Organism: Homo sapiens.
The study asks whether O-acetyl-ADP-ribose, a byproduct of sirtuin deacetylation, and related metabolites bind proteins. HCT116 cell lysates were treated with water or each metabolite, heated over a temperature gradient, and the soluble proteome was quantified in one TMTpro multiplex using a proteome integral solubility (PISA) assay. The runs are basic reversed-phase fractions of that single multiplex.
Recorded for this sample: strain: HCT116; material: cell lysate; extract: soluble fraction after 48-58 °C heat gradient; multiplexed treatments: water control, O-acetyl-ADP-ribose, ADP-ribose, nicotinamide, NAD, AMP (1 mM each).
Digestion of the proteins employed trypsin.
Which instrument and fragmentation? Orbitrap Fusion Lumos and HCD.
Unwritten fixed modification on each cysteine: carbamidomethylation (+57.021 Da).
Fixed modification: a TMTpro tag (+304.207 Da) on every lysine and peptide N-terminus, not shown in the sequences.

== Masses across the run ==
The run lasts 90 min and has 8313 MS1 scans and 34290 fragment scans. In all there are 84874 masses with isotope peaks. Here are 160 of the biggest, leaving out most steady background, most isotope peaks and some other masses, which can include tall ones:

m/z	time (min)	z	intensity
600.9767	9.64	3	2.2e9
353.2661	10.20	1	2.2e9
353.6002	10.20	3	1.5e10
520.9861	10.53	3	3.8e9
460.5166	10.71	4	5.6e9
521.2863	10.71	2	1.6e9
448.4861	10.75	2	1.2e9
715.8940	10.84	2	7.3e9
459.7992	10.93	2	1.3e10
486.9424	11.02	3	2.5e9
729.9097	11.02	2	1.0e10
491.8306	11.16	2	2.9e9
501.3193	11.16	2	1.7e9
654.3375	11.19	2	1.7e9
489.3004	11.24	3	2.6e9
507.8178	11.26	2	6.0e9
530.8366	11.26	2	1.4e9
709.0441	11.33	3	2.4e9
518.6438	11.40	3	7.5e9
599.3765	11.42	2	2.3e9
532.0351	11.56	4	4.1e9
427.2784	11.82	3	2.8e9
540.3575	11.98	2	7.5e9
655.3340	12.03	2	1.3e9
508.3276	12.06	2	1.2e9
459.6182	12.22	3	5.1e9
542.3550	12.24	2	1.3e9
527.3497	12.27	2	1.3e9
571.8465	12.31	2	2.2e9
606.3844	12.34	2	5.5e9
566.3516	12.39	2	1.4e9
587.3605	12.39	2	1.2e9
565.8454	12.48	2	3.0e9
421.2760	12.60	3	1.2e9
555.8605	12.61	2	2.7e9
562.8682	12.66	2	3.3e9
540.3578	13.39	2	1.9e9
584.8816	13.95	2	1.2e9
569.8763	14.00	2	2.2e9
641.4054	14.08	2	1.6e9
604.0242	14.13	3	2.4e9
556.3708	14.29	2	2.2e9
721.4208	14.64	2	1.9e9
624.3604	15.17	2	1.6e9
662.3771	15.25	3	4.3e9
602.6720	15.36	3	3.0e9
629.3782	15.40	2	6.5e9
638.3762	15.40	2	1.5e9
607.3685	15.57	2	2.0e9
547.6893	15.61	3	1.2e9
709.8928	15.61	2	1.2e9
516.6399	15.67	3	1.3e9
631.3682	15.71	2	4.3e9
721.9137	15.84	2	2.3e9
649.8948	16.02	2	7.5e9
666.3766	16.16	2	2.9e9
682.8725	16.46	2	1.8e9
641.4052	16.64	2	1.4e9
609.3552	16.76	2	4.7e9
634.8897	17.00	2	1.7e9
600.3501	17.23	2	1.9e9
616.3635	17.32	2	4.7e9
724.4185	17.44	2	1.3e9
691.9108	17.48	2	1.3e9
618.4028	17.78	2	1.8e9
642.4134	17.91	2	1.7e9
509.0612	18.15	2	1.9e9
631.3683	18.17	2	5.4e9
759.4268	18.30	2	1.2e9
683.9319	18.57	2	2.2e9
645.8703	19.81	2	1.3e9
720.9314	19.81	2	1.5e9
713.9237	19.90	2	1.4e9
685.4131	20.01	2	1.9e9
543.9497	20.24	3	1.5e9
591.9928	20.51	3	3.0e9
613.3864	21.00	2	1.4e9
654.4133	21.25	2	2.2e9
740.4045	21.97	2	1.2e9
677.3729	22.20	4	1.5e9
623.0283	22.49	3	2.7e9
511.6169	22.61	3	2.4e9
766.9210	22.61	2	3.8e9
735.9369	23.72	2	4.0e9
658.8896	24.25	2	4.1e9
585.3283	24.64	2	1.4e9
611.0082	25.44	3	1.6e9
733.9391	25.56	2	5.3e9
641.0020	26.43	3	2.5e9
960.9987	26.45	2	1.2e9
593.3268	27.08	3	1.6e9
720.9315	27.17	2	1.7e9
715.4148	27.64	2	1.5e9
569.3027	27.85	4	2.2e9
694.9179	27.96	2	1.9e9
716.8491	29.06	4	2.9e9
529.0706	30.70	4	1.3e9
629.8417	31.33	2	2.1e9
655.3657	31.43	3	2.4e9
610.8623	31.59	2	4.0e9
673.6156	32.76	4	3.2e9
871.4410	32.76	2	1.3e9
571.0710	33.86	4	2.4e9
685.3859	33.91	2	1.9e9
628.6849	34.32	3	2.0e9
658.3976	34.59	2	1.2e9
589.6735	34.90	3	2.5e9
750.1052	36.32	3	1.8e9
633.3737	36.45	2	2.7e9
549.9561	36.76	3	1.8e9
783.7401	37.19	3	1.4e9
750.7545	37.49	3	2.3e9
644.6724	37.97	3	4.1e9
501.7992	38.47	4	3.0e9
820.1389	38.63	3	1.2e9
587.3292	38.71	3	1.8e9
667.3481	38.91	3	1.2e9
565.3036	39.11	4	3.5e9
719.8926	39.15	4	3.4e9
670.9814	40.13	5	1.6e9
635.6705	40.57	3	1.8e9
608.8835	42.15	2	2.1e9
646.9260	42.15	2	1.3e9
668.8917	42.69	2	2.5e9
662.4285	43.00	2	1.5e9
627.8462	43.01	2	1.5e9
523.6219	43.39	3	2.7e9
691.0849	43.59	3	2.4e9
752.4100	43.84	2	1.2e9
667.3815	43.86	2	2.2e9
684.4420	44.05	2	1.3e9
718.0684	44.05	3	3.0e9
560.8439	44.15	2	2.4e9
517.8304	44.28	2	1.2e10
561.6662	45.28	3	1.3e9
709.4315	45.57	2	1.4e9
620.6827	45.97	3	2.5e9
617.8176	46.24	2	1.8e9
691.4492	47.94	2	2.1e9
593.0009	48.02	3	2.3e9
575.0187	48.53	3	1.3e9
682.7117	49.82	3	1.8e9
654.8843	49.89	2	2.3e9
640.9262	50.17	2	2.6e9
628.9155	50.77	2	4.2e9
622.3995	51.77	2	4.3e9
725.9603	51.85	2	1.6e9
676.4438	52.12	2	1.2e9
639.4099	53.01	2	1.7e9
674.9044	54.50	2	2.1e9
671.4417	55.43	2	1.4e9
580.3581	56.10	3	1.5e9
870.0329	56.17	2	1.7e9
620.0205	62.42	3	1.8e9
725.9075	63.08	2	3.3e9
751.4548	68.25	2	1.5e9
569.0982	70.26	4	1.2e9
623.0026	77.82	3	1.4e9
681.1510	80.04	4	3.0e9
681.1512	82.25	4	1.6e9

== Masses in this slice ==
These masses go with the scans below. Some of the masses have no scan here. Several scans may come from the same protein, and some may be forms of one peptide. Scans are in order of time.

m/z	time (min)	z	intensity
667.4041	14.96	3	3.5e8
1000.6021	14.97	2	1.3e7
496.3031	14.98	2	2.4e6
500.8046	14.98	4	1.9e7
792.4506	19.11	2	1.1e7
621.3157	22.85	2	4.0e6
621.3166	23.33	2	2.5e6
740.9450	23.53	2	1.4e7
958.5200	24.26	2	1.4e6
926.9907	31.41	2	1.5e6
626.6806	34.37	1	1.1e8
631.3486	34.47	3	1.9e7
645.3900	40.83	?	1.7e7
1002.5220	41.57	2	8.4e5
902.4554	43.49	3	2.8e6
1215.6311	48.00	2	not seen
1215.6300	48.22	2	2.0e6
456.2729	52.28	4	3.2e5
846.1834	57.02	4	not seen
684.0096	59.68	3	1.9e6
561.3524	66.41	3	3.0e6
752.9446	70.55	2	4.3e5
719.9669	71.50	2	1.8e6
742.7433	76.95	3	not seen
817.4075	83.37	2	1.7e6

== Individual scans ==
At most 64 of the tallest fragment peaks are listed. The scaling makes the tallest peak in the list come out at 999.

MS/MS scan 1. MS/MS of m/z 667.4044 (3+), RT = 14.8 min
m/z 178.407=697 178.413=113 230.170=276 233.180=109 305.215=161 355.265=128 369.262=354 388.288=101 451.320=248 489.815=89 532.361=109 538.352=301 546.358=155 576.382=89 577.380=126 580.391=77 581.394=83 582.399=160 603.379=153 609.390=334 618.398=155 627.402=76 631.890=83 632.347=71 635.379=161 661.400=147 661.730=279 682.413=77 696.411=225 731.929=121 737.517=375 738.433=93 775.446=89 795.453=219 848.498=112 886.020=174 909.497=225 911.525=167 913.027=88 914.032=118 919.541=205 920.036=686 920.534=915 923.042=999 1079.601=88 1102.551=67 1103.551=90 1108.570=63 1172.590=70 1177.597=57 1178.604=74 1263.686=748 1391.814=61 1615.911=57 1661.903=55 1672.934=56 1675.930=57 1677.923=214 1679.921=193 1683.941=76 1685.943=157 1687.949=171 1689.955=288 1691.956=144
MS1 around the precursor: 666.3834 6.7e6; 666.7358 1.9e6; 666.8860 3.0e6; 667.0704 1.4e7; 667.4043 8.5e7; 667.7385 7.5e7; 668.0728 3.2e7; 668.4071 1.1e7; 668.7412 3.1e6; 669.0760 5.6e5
Peaks accounted for: 1263.69 is y10, 737.52 is b1, 369.26 is b1^2, 609.39 is y3, 538.35 is y2, 661.73 is precursor-17^3, 451.32 is y1, 909.50 is y6, 696.41 is b8^2, 795.45 is y5, 305.22 is cleaved tag, 546.36 is b5^2, 603.38 is b6^2, 661.40 is precursor-18^3, 731.93 is b9^2, 738.43 is y4, 489.82 is b4^2, 775.45 is b10^2, 1079.60 is y8, 631.89 is b7^2, 632.35 is y10^2, 1391.81 is b8
Suggested sequence: KPSGLNGEASK
Estimated probability: 99%
Competing matches: none
Protein: CD44 antigen (CD44, P16070)

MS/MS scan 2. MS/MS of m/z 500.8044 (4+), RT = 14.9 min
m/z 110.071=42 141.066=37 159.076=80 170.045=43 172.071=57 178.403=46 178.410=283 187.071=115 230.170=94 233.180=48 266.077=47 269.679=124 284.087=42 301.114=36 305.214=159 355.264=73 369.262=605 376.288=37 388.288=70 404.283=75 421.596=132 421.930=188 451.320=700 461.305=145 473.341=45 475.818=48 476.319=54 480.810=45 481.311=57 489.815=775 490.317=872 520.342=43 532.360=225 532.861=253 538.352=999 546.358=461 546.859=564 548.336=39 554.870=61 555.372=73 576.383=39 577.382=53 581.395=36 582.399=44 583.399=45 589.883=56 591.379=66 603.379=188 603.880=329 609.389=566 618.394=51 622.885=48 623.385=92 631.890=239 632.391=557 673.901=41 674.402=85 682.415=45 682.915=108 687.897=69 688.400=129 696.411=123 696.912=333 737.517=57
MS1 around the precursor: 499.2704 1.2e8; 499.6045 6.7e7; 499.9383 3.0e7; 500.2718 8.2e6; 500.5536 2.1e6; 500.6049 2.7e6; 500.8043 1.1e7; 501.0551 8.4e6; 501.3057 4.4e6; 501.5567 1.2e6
Same neutral mass as scan 1, in a different charge state and at about the same time. Recurring here: that scan's b4^2, b5^2, b6^2, b7^2, b8^2, y1, y2 and y3.
Peaks accounted for: 538.35 is y2, 490.32 is b4^2 13C, 489.82 is b4^2, 451.32 is y1, 369.26 is b1^2, 609.39 is y3, 546.86 is b5^2 13C, 546.36 is b5^2, 631.89 is b7^2, 603.38 is b6^2, 305.21 is cleaved tag, 461.31 is b3^2, 269.68 is y2^2, 696.41 is b8^2, 187.07 is internal GE, 159.08 is internal AS, 687.90 is b8-17^2, 591.38 is y3-18, 172.07 is internal NG, 737.52 is b1, 622.89 is b7-18^2, 480.81 is b4-18^2, 520.34 is y2-18, 141.07 is internal AS-18, 301.11 is internal NGE
Suggested sequence: KPSGLNGEASK
Estimated probability: 99%
Competing matches: none
Protein: CD44 antigen (CD44, P16070)

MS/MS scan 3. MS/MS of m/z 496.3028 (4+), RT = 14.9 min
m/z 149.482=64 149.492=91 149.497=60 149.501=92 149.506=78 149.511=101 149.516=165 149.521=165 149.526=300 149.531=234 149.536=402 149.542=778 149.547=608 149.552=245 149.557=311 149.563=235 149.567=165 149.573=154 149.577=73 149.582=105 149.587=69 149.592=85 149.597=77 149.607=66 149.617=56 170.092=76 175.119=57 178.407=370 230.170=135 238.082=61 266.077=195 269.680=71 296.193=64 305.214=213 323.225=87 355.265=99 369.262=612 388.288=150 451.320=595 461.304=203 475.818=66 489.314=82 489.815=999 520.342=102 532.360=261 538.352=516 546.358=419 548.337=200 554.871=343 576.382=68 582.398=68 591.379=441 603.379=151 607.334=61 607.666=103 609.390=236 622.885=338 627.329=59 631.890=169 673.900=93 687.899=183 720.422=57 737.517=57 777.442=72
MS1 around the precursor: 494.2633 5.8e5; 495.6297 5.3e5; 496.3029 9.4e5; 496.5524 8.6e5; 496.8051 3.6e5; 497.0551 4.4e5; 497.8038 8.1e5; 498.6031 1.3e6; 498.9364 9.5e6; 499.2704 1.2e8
Peaks accounted for: nothing assigned
Suggested sequence: no peptide assigned

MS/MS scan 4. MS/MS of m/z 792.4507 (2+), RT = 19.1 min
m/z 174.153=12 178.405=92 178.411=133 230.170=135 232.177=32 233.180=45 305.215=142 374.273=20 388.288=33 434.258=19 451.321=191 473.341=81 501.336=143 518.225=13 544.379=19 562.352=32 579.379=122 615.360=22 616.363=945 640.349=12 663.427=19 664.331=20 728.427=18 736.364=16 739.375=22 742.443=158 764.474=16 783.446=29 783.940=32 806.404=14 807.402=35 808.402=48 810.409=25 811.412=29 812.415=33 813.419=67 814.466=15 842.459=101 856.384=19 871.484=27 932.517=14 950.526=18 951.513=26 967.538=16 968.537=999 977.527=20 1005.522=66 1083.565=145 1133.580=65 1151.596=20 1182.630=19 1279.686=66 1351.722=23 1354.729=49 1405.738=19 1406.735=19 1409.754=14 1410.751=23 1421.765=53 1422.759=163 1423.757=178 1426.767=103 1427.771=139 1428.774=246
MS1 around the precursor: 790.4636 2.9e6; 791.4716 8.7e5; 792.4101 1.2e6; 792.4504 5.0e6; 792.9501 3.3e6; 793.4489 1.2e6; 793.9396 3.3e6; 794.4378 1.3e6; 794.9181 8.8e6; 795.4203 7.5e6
Peaks accounted for: 968.54 is y5, 616.36 is b3, 451.32 is y1, 742.44 is y3, 1083.57 is y6, 501.34 is b2, 305.22 is cleaved tag, 579.38 is y2, 842.46 is b5, 473.34 is a2, 1005.52 is b6, 1133.58 is b7, 783.94 is precursor-17^2, 562.35 is y2-17, 783.45 is precursor-18^2, 871.48 is y4, 951.51 is y5-17, 374.27 is a1, 977.53 is a6, 1182.63 is y7, 950.53 is y5-18, 814.47 is a5, 518.23 is internal PEYQ
Suggested sequence: PVDPEYQK
Estimated probability: 99%
Competing matches: none
Protein: Probable ATP-dependent RNA helicase DHX40 (DHX40, Q8IX18)

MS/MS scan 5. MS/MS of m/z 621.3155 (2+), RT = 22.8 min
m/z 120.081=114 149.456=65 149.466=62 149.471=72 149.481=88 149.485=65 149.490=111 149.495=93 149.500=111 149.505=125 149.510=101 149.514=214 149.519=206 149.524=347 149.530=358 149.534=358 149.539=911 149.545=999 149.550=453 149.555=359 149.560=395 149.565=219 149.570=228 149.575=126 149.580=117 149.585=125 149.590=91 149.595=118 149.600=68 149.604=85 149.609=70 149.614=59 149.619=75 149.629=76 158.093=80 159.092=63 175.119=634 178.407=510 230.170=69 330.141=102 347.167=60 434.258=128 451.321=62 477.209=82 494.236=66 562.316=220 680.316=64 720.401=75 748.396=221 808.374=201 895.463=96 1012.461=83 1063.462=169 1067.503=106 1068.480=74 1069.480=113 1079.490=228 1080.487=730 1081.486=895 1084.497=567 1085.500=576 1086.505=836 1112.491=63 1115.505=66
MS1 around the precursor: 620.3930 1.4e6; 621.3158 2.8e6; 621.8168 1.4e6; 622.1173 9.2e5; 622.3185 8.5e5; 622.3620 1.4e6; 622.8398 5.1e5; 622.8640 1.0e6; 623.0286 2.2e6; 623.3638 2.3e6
Peaks accounted for: 175.12 is y1, 748.40 is b3, 562.32 is b2, 808.37 is y6, 434.26 is b1, 120.08 is immonium F, 1067.50 is b6, 330.14 is y3-17, 895.46 is b4, 477.21 is y4-17, 158.09 is y1-17, 720.40 is a3, 494.24 is y4, 680.32 is y5, 159.09 is immonium W, 347.17 is y3
Suggested sequence: EQWFGN[Deamidated]R
Estimated probability: 98%
Competing matches: none
Protein: CD44 antigen (CD44, P16070)

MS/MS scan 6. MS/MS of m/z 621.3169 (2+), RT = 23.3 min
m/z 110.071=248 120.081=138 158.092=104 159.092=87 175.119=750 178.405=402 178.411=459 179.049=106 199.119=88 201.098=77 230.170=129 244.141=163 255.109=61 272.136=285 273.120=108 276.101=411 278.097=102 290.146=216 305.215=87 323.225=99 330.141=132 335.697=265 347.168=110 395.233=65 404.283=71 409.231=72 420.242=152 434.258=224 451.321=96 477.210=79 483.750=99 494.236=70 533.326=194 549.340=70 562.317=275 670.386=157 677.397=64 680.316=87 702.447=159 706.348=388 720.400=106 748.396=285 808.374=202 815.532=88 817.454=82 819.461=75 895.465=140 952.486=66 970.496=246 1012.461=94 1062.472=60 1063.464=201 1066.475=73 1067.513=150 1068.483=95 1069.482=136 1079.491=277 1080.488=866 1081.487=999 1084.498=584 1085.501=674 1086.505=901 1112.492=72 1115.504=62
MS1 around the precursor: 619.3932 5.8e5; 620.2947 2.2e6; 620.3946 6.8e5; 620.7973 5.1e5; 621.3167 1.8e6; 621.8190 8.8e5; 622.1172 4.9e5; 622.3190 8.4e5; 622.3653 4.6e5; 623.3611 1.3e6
The same precursor as scan 5. Recurring here: that scan's b3, b4, b6, y1, y3, y4, y5 and y6.
Peaks accounted for: 175.12 is y1, 748.40 is b3, 272.14 is y2-18, 562.32 is b2, 434.26 is b1, 290.15 is y2, 808.37 is y6, 1067.51 is b6, 895.47 is b4, 120.08 is immonium F, 330.14 is y3-17, 347.17 is y3, 273.12 is y2-17, 720.40 is a3, 158.09 is y1-17, 159.09 is immonium W, 680.32 is y5, 305.22 is cleaved tag, 477.21 is y4-17, 494.24 is y4, 952.49 is b5
Suggested sequence: EQWFGN[Deamidated]R
Estimated probability: 99%
Competing matches: none
Protein: CD44 antigen (CD44, P16070)

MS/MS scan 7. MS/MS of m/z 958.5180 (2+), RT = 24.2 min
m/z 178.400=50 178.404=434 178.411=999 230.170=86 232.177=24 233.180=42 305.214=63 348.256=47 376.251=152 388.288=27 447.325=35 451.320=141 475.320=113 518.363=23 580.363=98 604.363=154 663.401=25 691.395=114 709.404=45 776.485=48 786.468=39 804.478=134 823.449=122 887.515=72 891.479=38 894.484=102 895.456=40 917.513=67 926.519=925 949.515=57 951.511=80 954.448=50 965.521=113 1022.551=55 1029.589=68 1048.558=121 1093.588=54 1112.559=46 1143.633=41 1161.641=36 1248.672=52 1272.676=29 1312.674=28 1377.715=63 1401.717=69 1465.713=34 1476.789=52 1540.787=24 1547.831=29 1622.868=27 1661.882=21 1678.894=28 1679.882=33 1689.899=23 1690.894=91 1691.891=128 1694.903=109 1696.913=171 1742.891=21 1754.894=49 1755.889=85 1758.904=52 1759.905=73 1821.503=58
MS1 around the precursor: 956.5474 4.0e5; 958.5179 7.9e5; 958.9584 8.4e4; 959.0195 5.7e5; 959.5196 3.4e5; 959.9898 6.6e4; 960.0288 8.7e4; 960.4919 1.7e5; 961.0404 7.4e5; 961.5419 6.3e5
Peaks accounted for: 926.52 is precursor-64^2, 604.36 is b3, 376.25 is b1, 451.32 is y1, 804.48 is b5, 823.45 is y4, 1048.56 is y7-64, 691.40 is b4, 475.32 is b2, 965.52 is y6, 894.48 is y5, 580.36 is y2, 951.51 is b6, 887.52 is b6-64, 1401.72 is b11-64, 1029.59 is b8-64, 305.21 is cleaved tag, 1377.72 is y10-64, 949.52 is precursor-18^2, 1022.55 is b7, 1093.59 is b8, 1476.79 is y11-64, 1248.67 is y9-64, 776.49 is a5, 348.26 is a1, 1112.56 is y7, 709.40 is y3, 1143.63 is b9-64, 786.47 is b5-18, 1161.64 is y8-64, 447.33 is a2, 1465.71 is b11, 1272.68 is b10-64, 1312.67 is y9, 663.40 is a4, 1540.79 is y11
Suggested sequence: AVESLM[Oxidation]AANEEK
Estimated probability: 99%
Competing matches: none
Protein: Liprin-beta-1 (PPFIBP1, Q86W92)

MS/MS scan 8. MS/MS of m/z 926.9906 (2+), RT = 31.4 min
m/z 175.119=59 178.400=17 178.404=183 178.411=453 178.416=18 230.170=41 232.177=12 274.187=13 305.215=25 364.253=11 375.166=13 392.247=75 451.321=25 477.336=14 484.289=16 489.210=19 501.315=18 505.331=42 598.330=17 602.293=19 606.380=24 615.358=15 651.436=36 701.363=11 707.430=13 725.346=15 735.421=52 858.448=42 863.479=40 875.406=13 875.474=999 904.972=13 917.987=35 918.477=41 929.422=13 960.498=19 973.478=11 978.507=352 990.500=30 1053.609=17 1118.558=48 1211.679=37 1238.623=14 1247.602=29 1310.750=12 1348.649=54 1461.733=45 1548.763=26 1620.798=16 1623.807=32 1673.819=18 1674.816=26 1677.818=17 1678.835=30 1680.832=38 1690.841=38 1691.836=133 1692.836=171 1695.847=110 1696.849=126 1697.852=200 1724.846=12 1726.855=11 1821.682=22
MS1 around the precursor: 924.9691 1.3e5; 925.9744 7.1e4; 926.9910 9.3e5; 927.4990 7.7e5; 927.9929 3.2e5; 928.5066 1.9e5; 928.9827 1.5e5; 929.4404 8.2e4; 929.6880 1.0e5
Peaks accounted for: 875.47 is y7, 978.51 is b6, 392.25 is b1, 175.12 is y1, 1348.65 is y11, 735.42 is b4, 1118.56 is y9, 1461.73 is y12, 858.45 is y7-17, 505.33 is b2, 918.48 is precursor-17^2, 863.48 is b5, 917.99 is precursor-18^2, 990.50 is y8, 1247.60 is y10, 305.22 is cleaved tag, 606.38 is b3, 602.29 is internal PYNNI, 960.50 is b6-18, 489.21 is internal PYNN, 501.32 is y4, 598.33 is y5-17, 484.29 is y4-17, 615.36 is y5, 1238.62 is b8, 477.34 is a2, 274.19 is y2, 375.17 is internal PYN, 707.43 is a4, 701.36 is internal PYNNIV, 364.25 is a1, 973.48 is y8-17
Suggested sequence: SLTEQDPYNNIVR
Estimated probability: 99%
Competing matches: none
Protein: Methylmalonyl-CoA mutase, mitochondrial (MMUT, P22033)

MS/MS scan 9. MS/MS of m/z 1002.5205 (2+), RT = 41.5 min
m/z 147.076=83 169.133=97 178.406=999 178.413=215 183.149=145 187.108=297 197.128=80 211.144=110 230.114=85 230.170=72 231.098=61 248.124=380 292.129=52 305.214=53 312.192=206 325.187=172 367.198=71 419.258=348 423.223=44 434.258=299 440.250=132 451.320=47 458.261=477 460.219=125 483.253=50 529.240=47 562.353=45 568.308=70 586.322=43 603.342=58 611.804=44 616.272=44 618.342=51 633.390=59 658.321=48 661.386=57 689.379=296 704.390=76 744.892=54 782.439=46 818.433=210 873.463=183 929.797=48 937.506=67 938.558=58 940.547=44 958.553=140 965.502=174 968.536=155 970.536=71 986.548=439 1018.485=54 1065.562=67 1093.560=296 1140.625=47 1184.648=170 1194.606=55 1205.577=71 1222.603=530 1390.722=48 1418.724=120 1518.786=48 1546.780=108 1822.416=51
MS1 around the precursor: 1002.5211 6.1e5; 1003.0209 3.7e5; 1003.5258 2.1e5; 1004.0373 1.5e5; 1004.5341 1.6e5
Peaks accounted for: 1222.60 is b8, 458.26 is y4, 248.12 is y2, 419.26 is b1, 1093.56 is b7, 818.43 is b5, 312.19 is internal PLT, 965.50 is b6, 325.19 is internal PVQ, 440.25 is y4-18, 1418.72 is b10, 1546.78 is b11, 230.11 is y2-18, 147.08 is y1, 704.39 is b4, 1205.58 is b8-17, 568.31 is y5-18, 937.51 is a6, 1065.56 is a7, 231.10 is y2-17, 603.34 is b3, 1194.61 is a8, 305.21 is cleaved tag, 1518.79 is a11, 1390.72 is a10, 782.44 is y7, 586.32 is y5
Suggested sequence: NPSTNFQEPVQPLTQ
Estimated probability: 99%
Competing matches: none
Protein: Spermidine synthase (SRM, P19623)

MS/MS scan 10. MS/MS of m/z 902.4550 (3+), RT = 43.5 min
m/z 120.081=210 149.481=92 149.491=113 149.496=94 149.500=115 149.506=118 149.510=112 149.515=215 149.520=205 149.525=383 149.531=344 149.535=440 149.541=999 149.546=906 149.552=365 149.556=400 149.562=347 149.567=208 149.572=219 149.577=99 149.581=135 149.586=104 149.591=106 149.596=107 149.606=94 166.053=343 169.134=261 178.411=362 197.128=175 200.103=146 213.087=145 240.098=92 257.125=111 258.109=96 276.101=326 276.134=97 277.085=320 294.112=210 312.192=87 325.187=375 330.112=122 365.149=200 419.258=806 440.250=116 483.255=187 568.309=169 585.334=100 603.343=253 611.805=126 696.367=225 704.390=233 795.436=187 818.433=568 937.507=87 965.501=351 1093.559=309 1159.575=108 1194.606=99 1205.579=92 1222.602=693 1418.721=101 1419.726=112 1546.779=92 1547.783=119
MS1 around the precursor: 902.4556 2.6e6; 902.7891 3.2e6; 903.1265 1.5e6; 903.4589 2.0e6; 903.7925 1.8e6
Compared with scan 9, the neutral mass is about 701.32 Da heavier. Shared peaks include scan 9's b3, b4, b5, b6, b7, b8, b10 and b11. Shifted by that mass: that scan's y4 to 1159.58 (y10 here).
Peaks accounted for: 419.26 is b1, 1222.60 is b8, 818.43 is b5, 325.19 is internal PVQ, 965.50 is b6, 166.05 is y1, 276.10 is y2-18, 277.09 is y2-17, 1093.56 is b7, 603.34 is b3, 704.39 is b4, 696.37 is internal PLTQQQ, 120.08 is immonium F, 294.11 is y2, 365.15 is y3, 568.31 is internal PLTQQ, 1547.78 is b11 13C, 440.25 is internal QPLT, 1419.73 is b10 13C, 1159.58 is y10, 1418.72 is b10, 585.33 is b3-18, 1194.61 is a8, 1205.58 is b8-17, 1546.78 is b11, 937.51 is a6, 312.19 is internal PLT
Suggested sequence: NPSTNFQEPVQPLTQQQVAQM[Oxidation]
Estimated probability: 99%
Competing matches: none
Protein: Spermidine synthase (SRM, P19623)

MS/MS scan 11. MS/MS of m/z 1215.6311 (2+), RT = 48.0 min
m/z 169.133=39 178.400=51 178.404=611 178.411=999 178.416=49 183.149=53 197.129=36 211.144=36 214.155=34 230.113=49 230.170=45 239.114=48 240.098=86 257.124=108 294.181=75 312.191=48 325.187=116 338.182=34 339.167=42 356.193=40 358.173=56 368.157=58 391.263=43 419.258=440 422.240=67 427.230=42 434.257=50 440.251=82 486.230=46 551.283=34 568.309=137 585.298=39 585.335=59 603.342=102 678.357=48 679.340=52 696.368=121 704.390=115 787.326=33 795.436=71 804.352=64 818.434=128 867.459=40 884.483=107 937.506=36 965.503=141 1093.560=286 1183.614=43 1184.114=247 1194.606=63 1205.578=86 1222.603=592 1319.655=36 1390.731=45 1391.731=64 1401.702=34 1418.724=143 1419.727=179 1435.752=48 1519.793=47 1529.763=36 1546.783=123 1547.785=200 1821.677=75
Against scan 9, the neutral mass is about 426.22 Da heavier. Shared peaks include that scan's b3, b4, b5, b6, b7, b8, b10 and b11. Shifted by that mass: scan 9's y4 to 884.48 (y8 here).
Peaks accounted for: 1222.60 is b8, 419.26 is b1, 1093.56 is b7, 1547.79 is b11 13C, 1419.73 is b10 13C, 1418.72 is b10, 965.50 is b6, 568.31 is internal PLTQQ, 818.43 is b5, 1546.78 is b11, 696.37 is internal PLTQQQ, 325.19 is internal PVQ, 704.39 is b4, 884.48 is y8, 603.34 is b3, 1205.58 is b8-17, 440.25 is internal QPLT, 294.18 is internal PLT-18, 422.24 is internal PVQP, 1391.73 is a10 13C, 1194.61 is a8, 585.34 is b3-18, 358.17 is internal TQQ, 312.19 is internal PLT, 486.23 is internal TQQQ, 1390.73 is a10, 391.26 is a1, 427.23 is y4-18, 356.19 is internal QQV, 867.46 is y8-17, 1319.66 is b9, 937.51 is a6, 1529.76 is b11-17, 1401.70 is b10-17
Suggested sequence: NPSTNFQEPVQPLTQQQVA
Estimated probability: 99%
Competing matches: none
Protein: Spermidine synthase (SRM, P19623)

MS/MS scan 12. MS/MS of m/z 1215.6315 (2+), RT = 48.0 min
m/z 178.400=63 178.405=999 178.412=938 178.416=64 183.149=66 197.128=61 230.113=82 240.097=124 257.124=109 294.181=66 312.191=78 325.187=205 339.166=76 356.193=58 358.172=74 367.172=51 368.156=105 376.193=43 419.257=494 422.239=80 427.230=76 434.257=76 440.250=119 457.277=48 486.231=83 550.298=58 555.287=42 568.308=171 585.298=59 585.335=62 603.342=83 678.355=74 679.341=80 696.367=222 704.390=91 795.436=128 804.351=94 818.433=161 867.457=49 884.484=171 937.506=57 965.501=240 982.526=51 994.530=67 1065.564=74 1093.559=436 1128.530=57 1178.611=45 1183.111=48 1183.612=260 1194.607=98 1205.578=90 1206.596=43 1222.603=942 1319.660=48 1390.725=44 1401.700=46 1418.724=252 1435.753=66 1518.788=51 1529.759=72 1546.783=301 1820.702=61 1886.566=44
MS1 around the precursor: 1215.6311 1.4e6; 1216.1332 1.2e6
The same precursor as scan 11 and at about the same time. Shared peaks include scan 11's b5, b6, b7, b8, b9, b10, b11 and y8.
Peaks accounted for: 1222.60 is b8, 419.26 is b1, 1093.56 is b7, 1546.78 is b11, 1418.72 is b10, 965.50 is b6, 696.37 is internal PLTQQQ, 325.19 is internal PVQ, 884.48 is y8, 568.31 is internal PLTQQ, 818.43 is b5, 440.25 is internal QPLT, 1194.61 is a8, 704.39 is b4, 1205.58 is b8-17, 486.23 is internal TQQQ, 603.34 is b3, 422.24 is internal PVQP, 312.19 is internal PLT, 427.23 is y4-18, 1065.56 is a7, 358.17 is internal TQQ, 1529.76 is b11-17, 994.53 is y9-18, 294.18 is internal PLT-18, 585.34 is b3-18, 356.19 is internal QQV, 937.51 is a6, 1518.79 is a11, 867.46 is y8-17, 1319.66 is b9, 1401.70 is b10-17, 1390.73 is a10
Suggested sequence: NPSTNFQEPVQPLTQQQVA
Estimated probability: 99%
Competing matches: none
Protein: Spermidine synthase (SRM, P19623)

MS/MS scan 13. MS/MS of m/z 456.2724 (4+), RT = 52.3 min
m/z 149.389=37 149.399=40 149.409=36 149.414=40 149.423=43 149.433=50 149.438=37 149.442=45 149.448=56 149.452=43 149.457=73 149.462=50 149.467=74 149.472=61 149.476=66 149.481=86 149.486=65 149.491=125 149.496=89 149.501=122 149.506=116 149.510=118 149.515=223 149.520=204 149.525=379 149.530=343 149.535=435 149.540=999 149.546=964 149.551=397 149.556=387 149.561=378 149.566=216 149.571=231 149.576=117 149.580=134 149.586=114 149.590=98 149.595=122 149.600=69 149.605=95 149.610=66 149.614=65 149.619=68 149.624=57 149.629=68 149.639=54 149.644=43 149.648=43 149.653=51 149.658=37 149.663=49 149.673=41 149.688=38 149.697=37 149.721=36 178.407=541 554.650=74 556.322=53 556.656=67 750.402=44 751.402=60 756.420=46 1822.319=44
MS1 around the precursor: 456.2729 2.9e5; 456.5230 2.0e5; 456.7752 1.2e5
Peaks accounted for: nothing assigned
Suggested sequence: not identified

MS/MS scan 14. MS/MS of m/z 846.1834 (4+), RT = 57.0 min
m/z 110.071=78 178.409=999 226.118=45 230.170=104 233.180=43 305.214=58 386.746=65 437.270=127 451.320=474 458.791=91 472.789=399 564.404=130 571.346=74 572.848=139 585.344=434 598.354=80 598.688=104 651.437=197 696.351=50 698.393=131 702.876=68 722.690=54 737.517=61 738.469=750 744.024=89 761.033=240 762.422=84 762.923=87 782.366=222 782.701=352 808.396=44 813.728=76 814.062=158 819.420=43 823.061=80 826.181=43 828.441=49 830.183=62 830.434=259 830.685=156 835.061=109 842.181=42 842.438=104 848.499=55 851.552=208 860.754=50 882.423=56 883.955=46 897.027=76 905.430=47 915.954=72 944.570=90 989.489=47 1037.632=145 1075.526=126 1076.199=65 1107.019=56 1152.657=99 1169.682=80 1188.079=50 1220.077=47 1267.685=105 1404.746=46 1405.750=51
Peaks accounted for: nothing assigned
Suggested sequence: no confident match

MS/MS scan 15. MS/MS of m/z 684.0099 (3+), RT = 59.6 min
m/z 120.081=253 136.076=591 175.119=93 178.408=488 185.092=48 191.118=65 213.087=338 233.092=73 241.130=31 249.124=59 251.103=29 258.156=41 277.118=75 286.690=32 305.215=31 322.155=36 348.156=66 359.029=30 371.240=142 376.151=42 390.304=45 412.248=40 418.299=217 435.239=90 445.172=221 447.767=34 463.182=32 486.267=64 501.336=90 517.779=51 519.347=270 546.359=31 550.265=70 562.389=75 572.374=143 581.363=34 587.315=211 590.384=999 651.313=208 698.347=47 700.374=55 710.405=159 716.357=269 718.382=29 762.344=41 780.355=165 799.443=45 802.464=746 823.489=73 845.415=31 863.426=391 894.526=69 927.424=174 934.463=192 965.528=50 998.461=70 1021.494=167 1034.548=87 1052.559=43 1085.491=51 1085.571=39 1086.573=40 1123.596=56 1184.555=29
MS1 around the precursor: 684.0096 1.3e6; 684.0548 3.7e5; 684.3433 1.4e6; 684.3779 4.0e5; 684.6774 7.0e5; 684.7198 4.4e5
Peaks accounted for: 590.38 is b3, 802.46 is b5, 136.08 is immonium Y, 863.43 is y7-64, 213.09 is internal PD, 519.35 is b2, 716.36 is y6-64, 120.08 is immonium F, 418.30 is b1, 587.32 is y5-64, 651.31 is y5, 934.46 is y8-64, 927.42 is y7, 1021.49 is y9-64, 780.36 is y6, 572.37 is b3-18, 371.24 is y3-64, 175.12 is y1, 501.34 is b2-18, 435.24 is y3, 1034.55 is b7-18, 277.12 is internal FE, 562.39 is a3, 233.09 is internal YS-18, 550.27 is y4, 998.46 is y8, 348.16 is internal AFE, 486.27 is y4-64, 249.12 is internal FE-28, 1123.60 is b8, 1085.49 is y9, 965.53 is b6, 185.09 is internal PD-28, 390.30 is a1, 1052.56 is b7, 376.15 is internal PDY, 258.16 is y2-64, 762.34 is y6-18, 322.16 is y2, 463.18 is internal PDYS, 305.22 is cleaved tag, 1184.56 is y10-64, 251.10 is internal YS
Suggested sequence: LTAPDYSAFETDIM[Oxidation]R
Estimated probability: 99%
Competing matches: none
Protein: Pre-mRNA-splicing factor SPF27 (BCAS2, O75934)

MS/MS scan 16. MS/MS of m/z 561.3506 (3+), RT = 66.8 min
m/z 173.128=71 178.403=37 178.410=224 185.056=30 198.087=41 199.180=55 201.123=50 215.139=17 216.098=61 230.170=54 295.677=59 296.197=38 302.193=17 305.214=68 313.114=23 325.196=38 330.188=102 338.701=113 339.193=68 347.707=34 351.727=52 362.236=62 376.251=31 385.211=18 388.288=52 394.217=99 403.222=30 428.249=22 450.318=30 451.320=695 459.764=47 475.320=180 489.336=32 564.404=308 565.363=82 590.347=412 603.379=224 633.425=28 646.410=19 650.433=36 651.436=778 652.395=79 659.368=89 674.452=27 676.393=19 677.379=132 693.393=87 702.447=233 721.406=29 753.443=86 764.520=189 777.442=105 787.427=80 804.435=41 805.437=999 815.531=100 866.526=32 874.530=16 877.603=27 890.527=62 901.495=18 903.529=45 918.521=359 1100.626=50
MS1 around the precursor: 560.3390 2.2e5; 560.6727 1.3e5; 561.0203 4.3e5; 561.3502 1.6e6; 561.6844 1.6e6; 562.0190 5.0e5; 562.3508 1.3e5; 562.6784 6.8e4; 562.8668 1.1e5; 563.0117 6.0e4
Peaks accounted for: 805.44 is b5, 651.44 is y3, 451.32 is y1, 590.35 is b3, 918.52 is b6, 564.40 is y2, 764.52 is y4, 475.32 is b2, 677.38 is b4, 777.44 is a5, 659.37 is b4-18, 787.43 is b5-18, 652.40 is y9-17^2, 173.13 is internal IS-28, 305.21 is cleaved tag, 890.53 is a6, 362.24 is b1, 216.10 is internal SQ, 1100.63 is b8-18, 201.12 is internal IS, 198.09 is internal SQ-18, 633.43 is y3-18, 877.60 is y5, 901.50 is b6-17
Suggested sequence: GLDSQLISLK
Estimated probability: 99%
Competing matches: none
Protein: REST corepressor 2 (RCOR2, Q8IZ40)

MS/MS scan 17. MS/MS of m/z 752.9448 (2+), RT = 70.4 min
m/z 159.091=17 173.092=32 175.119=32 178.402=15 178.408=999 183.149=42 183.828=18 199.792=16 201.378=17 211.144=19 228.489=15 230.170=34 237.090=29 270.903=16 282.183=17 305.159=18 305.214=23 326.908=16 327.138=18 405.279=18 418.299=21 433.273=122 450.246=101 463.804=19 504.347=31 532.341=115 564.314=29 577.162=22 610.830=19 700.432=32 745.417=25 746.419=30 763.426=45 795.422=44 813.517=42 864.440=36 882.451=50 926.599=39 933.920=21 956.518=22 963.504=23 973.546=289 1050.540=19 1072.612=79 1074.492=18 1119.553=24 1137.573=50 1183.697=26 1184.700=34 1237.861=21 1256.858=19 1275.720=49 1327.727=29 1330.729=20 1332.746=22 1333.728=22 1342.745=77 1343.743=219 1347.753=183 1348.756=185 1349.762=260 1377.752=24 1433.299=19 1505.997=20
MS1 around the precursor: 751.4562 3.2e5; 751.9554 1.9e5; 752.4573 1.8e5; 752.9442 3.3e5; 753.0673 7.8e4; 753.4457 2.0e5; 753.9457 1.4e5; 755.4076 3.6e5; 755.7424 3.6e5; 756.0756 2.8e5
Peaks accounted for: 973.55 is y9, 433.27 is b1, 532.34 is b2, 450.25 is y4, 1072.61 is y10, 813.52 is b5, 926.60 is b6, 1184.70 is b9 13C, 700.43 is b4, 175.12 is y1, 504.35 is a2, 1183.70 is b9, 305.21 is cleaved tag, 956.52 is y9-17, 405.28 is a1, 305.16 is y2-17, 282.18 is internal PAL
Suggested sequence: QVPALLEAGFR
Estimated probability: 99%
Competing matches: none
Protein: Guanidinoacetate N-methyltransferase (GAMT, Q14353)

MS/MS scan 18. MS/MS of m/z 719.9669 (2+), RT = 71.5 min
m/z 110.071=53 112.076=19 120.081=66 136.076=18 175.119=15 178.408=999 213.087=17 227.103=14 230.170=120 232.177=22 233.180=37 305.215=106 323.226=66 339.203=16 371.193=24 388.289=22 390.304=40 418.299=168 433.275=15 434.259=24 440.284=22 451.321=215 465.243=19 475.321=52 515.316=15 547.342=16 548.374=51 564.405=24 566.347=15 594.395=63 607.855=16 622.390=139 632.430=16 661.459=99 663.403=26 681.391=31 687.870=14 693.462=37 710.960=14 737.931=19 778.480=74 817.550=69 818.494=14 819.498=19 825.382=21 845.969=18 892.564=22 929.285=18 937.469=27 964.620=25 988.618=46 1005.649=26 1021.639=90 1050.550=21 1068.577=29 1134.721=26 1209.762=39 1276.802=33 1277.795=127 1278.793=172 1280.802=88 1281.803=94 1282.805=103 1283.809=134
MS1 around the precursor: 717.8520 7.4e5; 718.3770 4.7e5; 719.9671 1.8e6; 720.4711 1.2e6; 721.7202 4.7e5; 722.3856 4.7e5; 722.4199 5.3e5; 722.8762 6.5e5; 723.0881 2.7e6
Peaks accounted for: 451.32 is y1, 418.30 is b1, 622.39 is b3, 305.22 is cleaved tag, 661.46 is y3, 1021.64 is y7, 778.48 is b5, 817.55 is y5, 120.08 is immonium F, 594.40 is a3, 475.32 is b2, 988.62 is b7, 390.30 is a1, 964.62 is y6, 564.41 is y2, 710.96 is precursor-18^2
Suggested sequence: LGFVGPLK
Estimated probability: 99%
Competing matches: none
Protein: Succinate--CoA ligase [GDP-forming] subunit beta, mitochondrial (SUCLG2, Q96I99)

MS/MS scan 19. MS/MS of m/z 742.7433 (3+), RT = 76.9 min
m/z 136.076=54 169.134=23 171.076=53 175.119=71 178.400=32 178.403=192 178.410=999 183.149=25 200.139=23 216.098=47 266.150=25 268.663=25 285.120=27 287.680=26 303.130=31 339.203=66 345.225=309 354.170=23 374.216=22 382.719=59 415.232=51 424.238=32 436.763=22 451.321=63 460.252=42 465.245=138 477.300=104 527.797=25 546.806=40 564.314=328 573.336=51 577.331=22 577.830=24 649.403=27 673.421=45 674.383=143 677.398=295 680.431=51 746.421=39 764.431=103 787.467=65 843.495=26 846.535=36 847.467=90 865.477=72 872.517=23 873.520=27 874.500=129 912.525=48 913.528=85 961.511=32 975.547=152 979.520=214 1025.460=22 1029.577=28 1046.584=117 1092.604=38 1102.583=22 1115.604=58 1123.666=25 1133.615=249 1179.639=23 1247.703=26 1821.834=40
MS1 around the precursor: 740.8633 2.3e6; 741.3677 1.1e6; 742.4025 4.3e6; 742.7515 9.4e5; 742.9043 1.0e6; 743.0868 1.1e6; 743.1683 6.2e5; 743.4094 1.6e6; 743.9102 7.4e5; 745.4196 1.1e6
Peaks accounted for: 564.31 is b2, 345.23 is y3, 677.40 is b3, 1133.62 is y11, 979.52 is b6, 975.55 is y9, 674.38 is y6, 465.25 is b1, 874.50 is y8, 1046.58 is y10, 764.43 is b4, 847.47 is b5-18, 865.48 is b5, 175.12 is y1, 787.47 is y7, 1115.60 is y11-18, 573.34 is y5, 216.10 is internal TN, 460.25 is y4, 746.42 is b4-18, 1092.60 is b7, 961.51 is b6-18, 303.13 is internal STN, 285.12 is internal STN-18, 649.40 is a3, 1179.64 is b8
Suggested sequence: CVISTNISATSLTIDGIR picked at isotope +1
Estimated probability: 99%
Competing matches: none
Protein: Probable ATP-dependent RNA helicase DHX40 (DHX40, Q8IX18)

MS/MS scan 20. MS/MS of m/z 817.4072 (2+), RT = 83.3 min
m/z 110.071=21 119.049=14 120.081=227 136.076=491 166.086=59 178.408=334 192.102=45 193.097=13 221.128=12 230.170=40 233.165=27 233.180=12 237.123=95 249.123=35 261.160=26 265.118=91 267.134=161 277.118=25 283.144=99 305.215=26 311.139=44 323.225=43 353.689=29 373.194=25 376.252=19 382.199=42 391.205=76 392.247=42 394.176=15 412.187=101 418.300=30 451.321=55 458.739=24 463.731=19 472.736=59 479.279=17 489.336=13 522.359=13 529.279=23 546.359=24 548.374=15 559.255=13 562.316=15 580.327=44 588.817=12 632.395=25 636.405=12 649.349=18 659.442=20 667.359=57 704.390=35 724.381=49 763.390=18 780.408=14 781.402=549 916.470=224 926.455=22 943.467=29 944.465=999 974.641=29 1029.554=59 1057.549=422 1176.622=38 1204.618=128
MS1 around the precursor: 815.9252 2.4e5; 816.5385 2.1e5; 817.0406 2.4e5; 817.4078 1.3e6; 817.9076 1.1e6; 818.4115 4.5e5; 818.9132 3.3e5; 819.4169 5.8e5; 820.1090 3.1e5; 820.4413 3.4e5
Peaks accounted for: 944.47 is b7, 781.40 is b6, 136.08 is immonium Y, 1057.55 is b8, 120.08 is immonium F, 916.47 is a7, 267.13 is y2, 1204.62 is b9, 412.19 is y3-18, 283.14 is internal FY-28, 237.12 is internal YT-28, 265.12 is internal YT, 1029.55 is a8, 166.09 is y1, 667.36 is b4, 724.38 is b5, 311.14 is internal FY, 580.33 is b3, 392.25 is b1, 1176.62 is a9, 249.12 is y2-18, 233.17 is internal IF-28, 305.22 is cleaved tag, 261.16 is internal IF, 926.46 is b7-18, 763.39 is b6-18, 649.35 is b4-18, 479.28 is b2, 562.32 is b3-18, 559.26 is y4-18
Suggested sequence: SSTSGGYIFYTF
Estimated probability: 99%
Competing matches: none
Protein: CD44 antigen (CD44, P16070)

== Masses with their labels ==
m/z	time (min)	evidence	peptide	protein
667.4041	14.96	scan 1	KPSGLNGEASK	CD44
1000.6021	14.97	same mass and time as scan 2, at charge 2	KPSGLNGEASK	CD44
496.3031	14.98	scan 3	unknown	-
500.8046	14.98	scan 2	KPSGLNGEASK	CD44
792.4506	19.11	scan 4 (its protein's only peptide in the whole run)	PVDPEYQK	DHX40 (rests on one peptide)
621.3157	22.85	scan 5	EQWFGN[Deamidated]R	CD44
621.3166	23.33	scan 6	EQWFGN[Deamidated]R	CD44
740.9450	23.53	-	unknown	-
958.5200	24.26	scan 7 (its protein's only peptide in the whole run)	AVESLM[Oxidation]AANEEK	PPFIBP1 (rests on one peptide)
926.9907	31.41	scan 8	SLTEQDPYNNIVR	MMUT
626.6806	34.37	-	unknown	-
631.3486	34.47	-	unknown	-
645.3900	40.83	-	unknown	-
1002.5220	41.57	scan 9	NPSTNFQEPVQPLTQ	SRM
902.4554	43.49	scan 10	NPSTNFQEPVQPLTQQQVAQM[Oxidation]	SRM
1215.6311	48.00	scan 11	NPSTNFQEPVQPLTQQQVA	SRM
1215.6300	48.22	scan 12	NPSTNFQEPVQPLTQQQVA	SRM
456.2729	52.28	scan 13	unknown	-
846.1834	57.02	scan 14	unknown	-
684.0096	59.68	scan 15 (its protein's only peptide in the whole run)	LTAPDYSAFETDIM[Oxidation]R	BCAS2 (rests on one peptide)
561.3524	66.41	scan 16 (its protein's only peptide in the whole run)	GLDSQLISLK	RCOR2 (rests on one peptide)
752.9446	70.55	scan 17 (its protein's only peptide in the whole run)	QVPALLEAGFR	GAMT (rests on one peptide)
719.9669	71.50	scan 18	LGFVGPLK	SUCLG2
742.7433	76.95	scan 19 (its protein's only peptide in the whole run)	CVISTNISATSLTIDGIR picked at isotope +1	DHX40 (rests on one peptide)
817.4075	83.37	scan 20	SSTSGGYIFYTF	CD44

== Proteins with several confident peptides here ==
- Scans 1, 2, 5, 6 and 20: 3 peptides of CD44 antigen (CD44, P16070). These scans cover residues 187-198, 401-407 and 695-705 of its 742 residues.
- Scans 4 and 19: 2 peptides of Probable ATP-dependent RNA helicase DHX40 (DHX40, Q8IX18). These scans cover residues 341-358 and 527-534 of its 779 residues.
- Scans 9, 10, 11 and 12: 3 peptides of Spermidine synthase (SRM, P19623). These scans cover residues 254-274 of its 302 residues.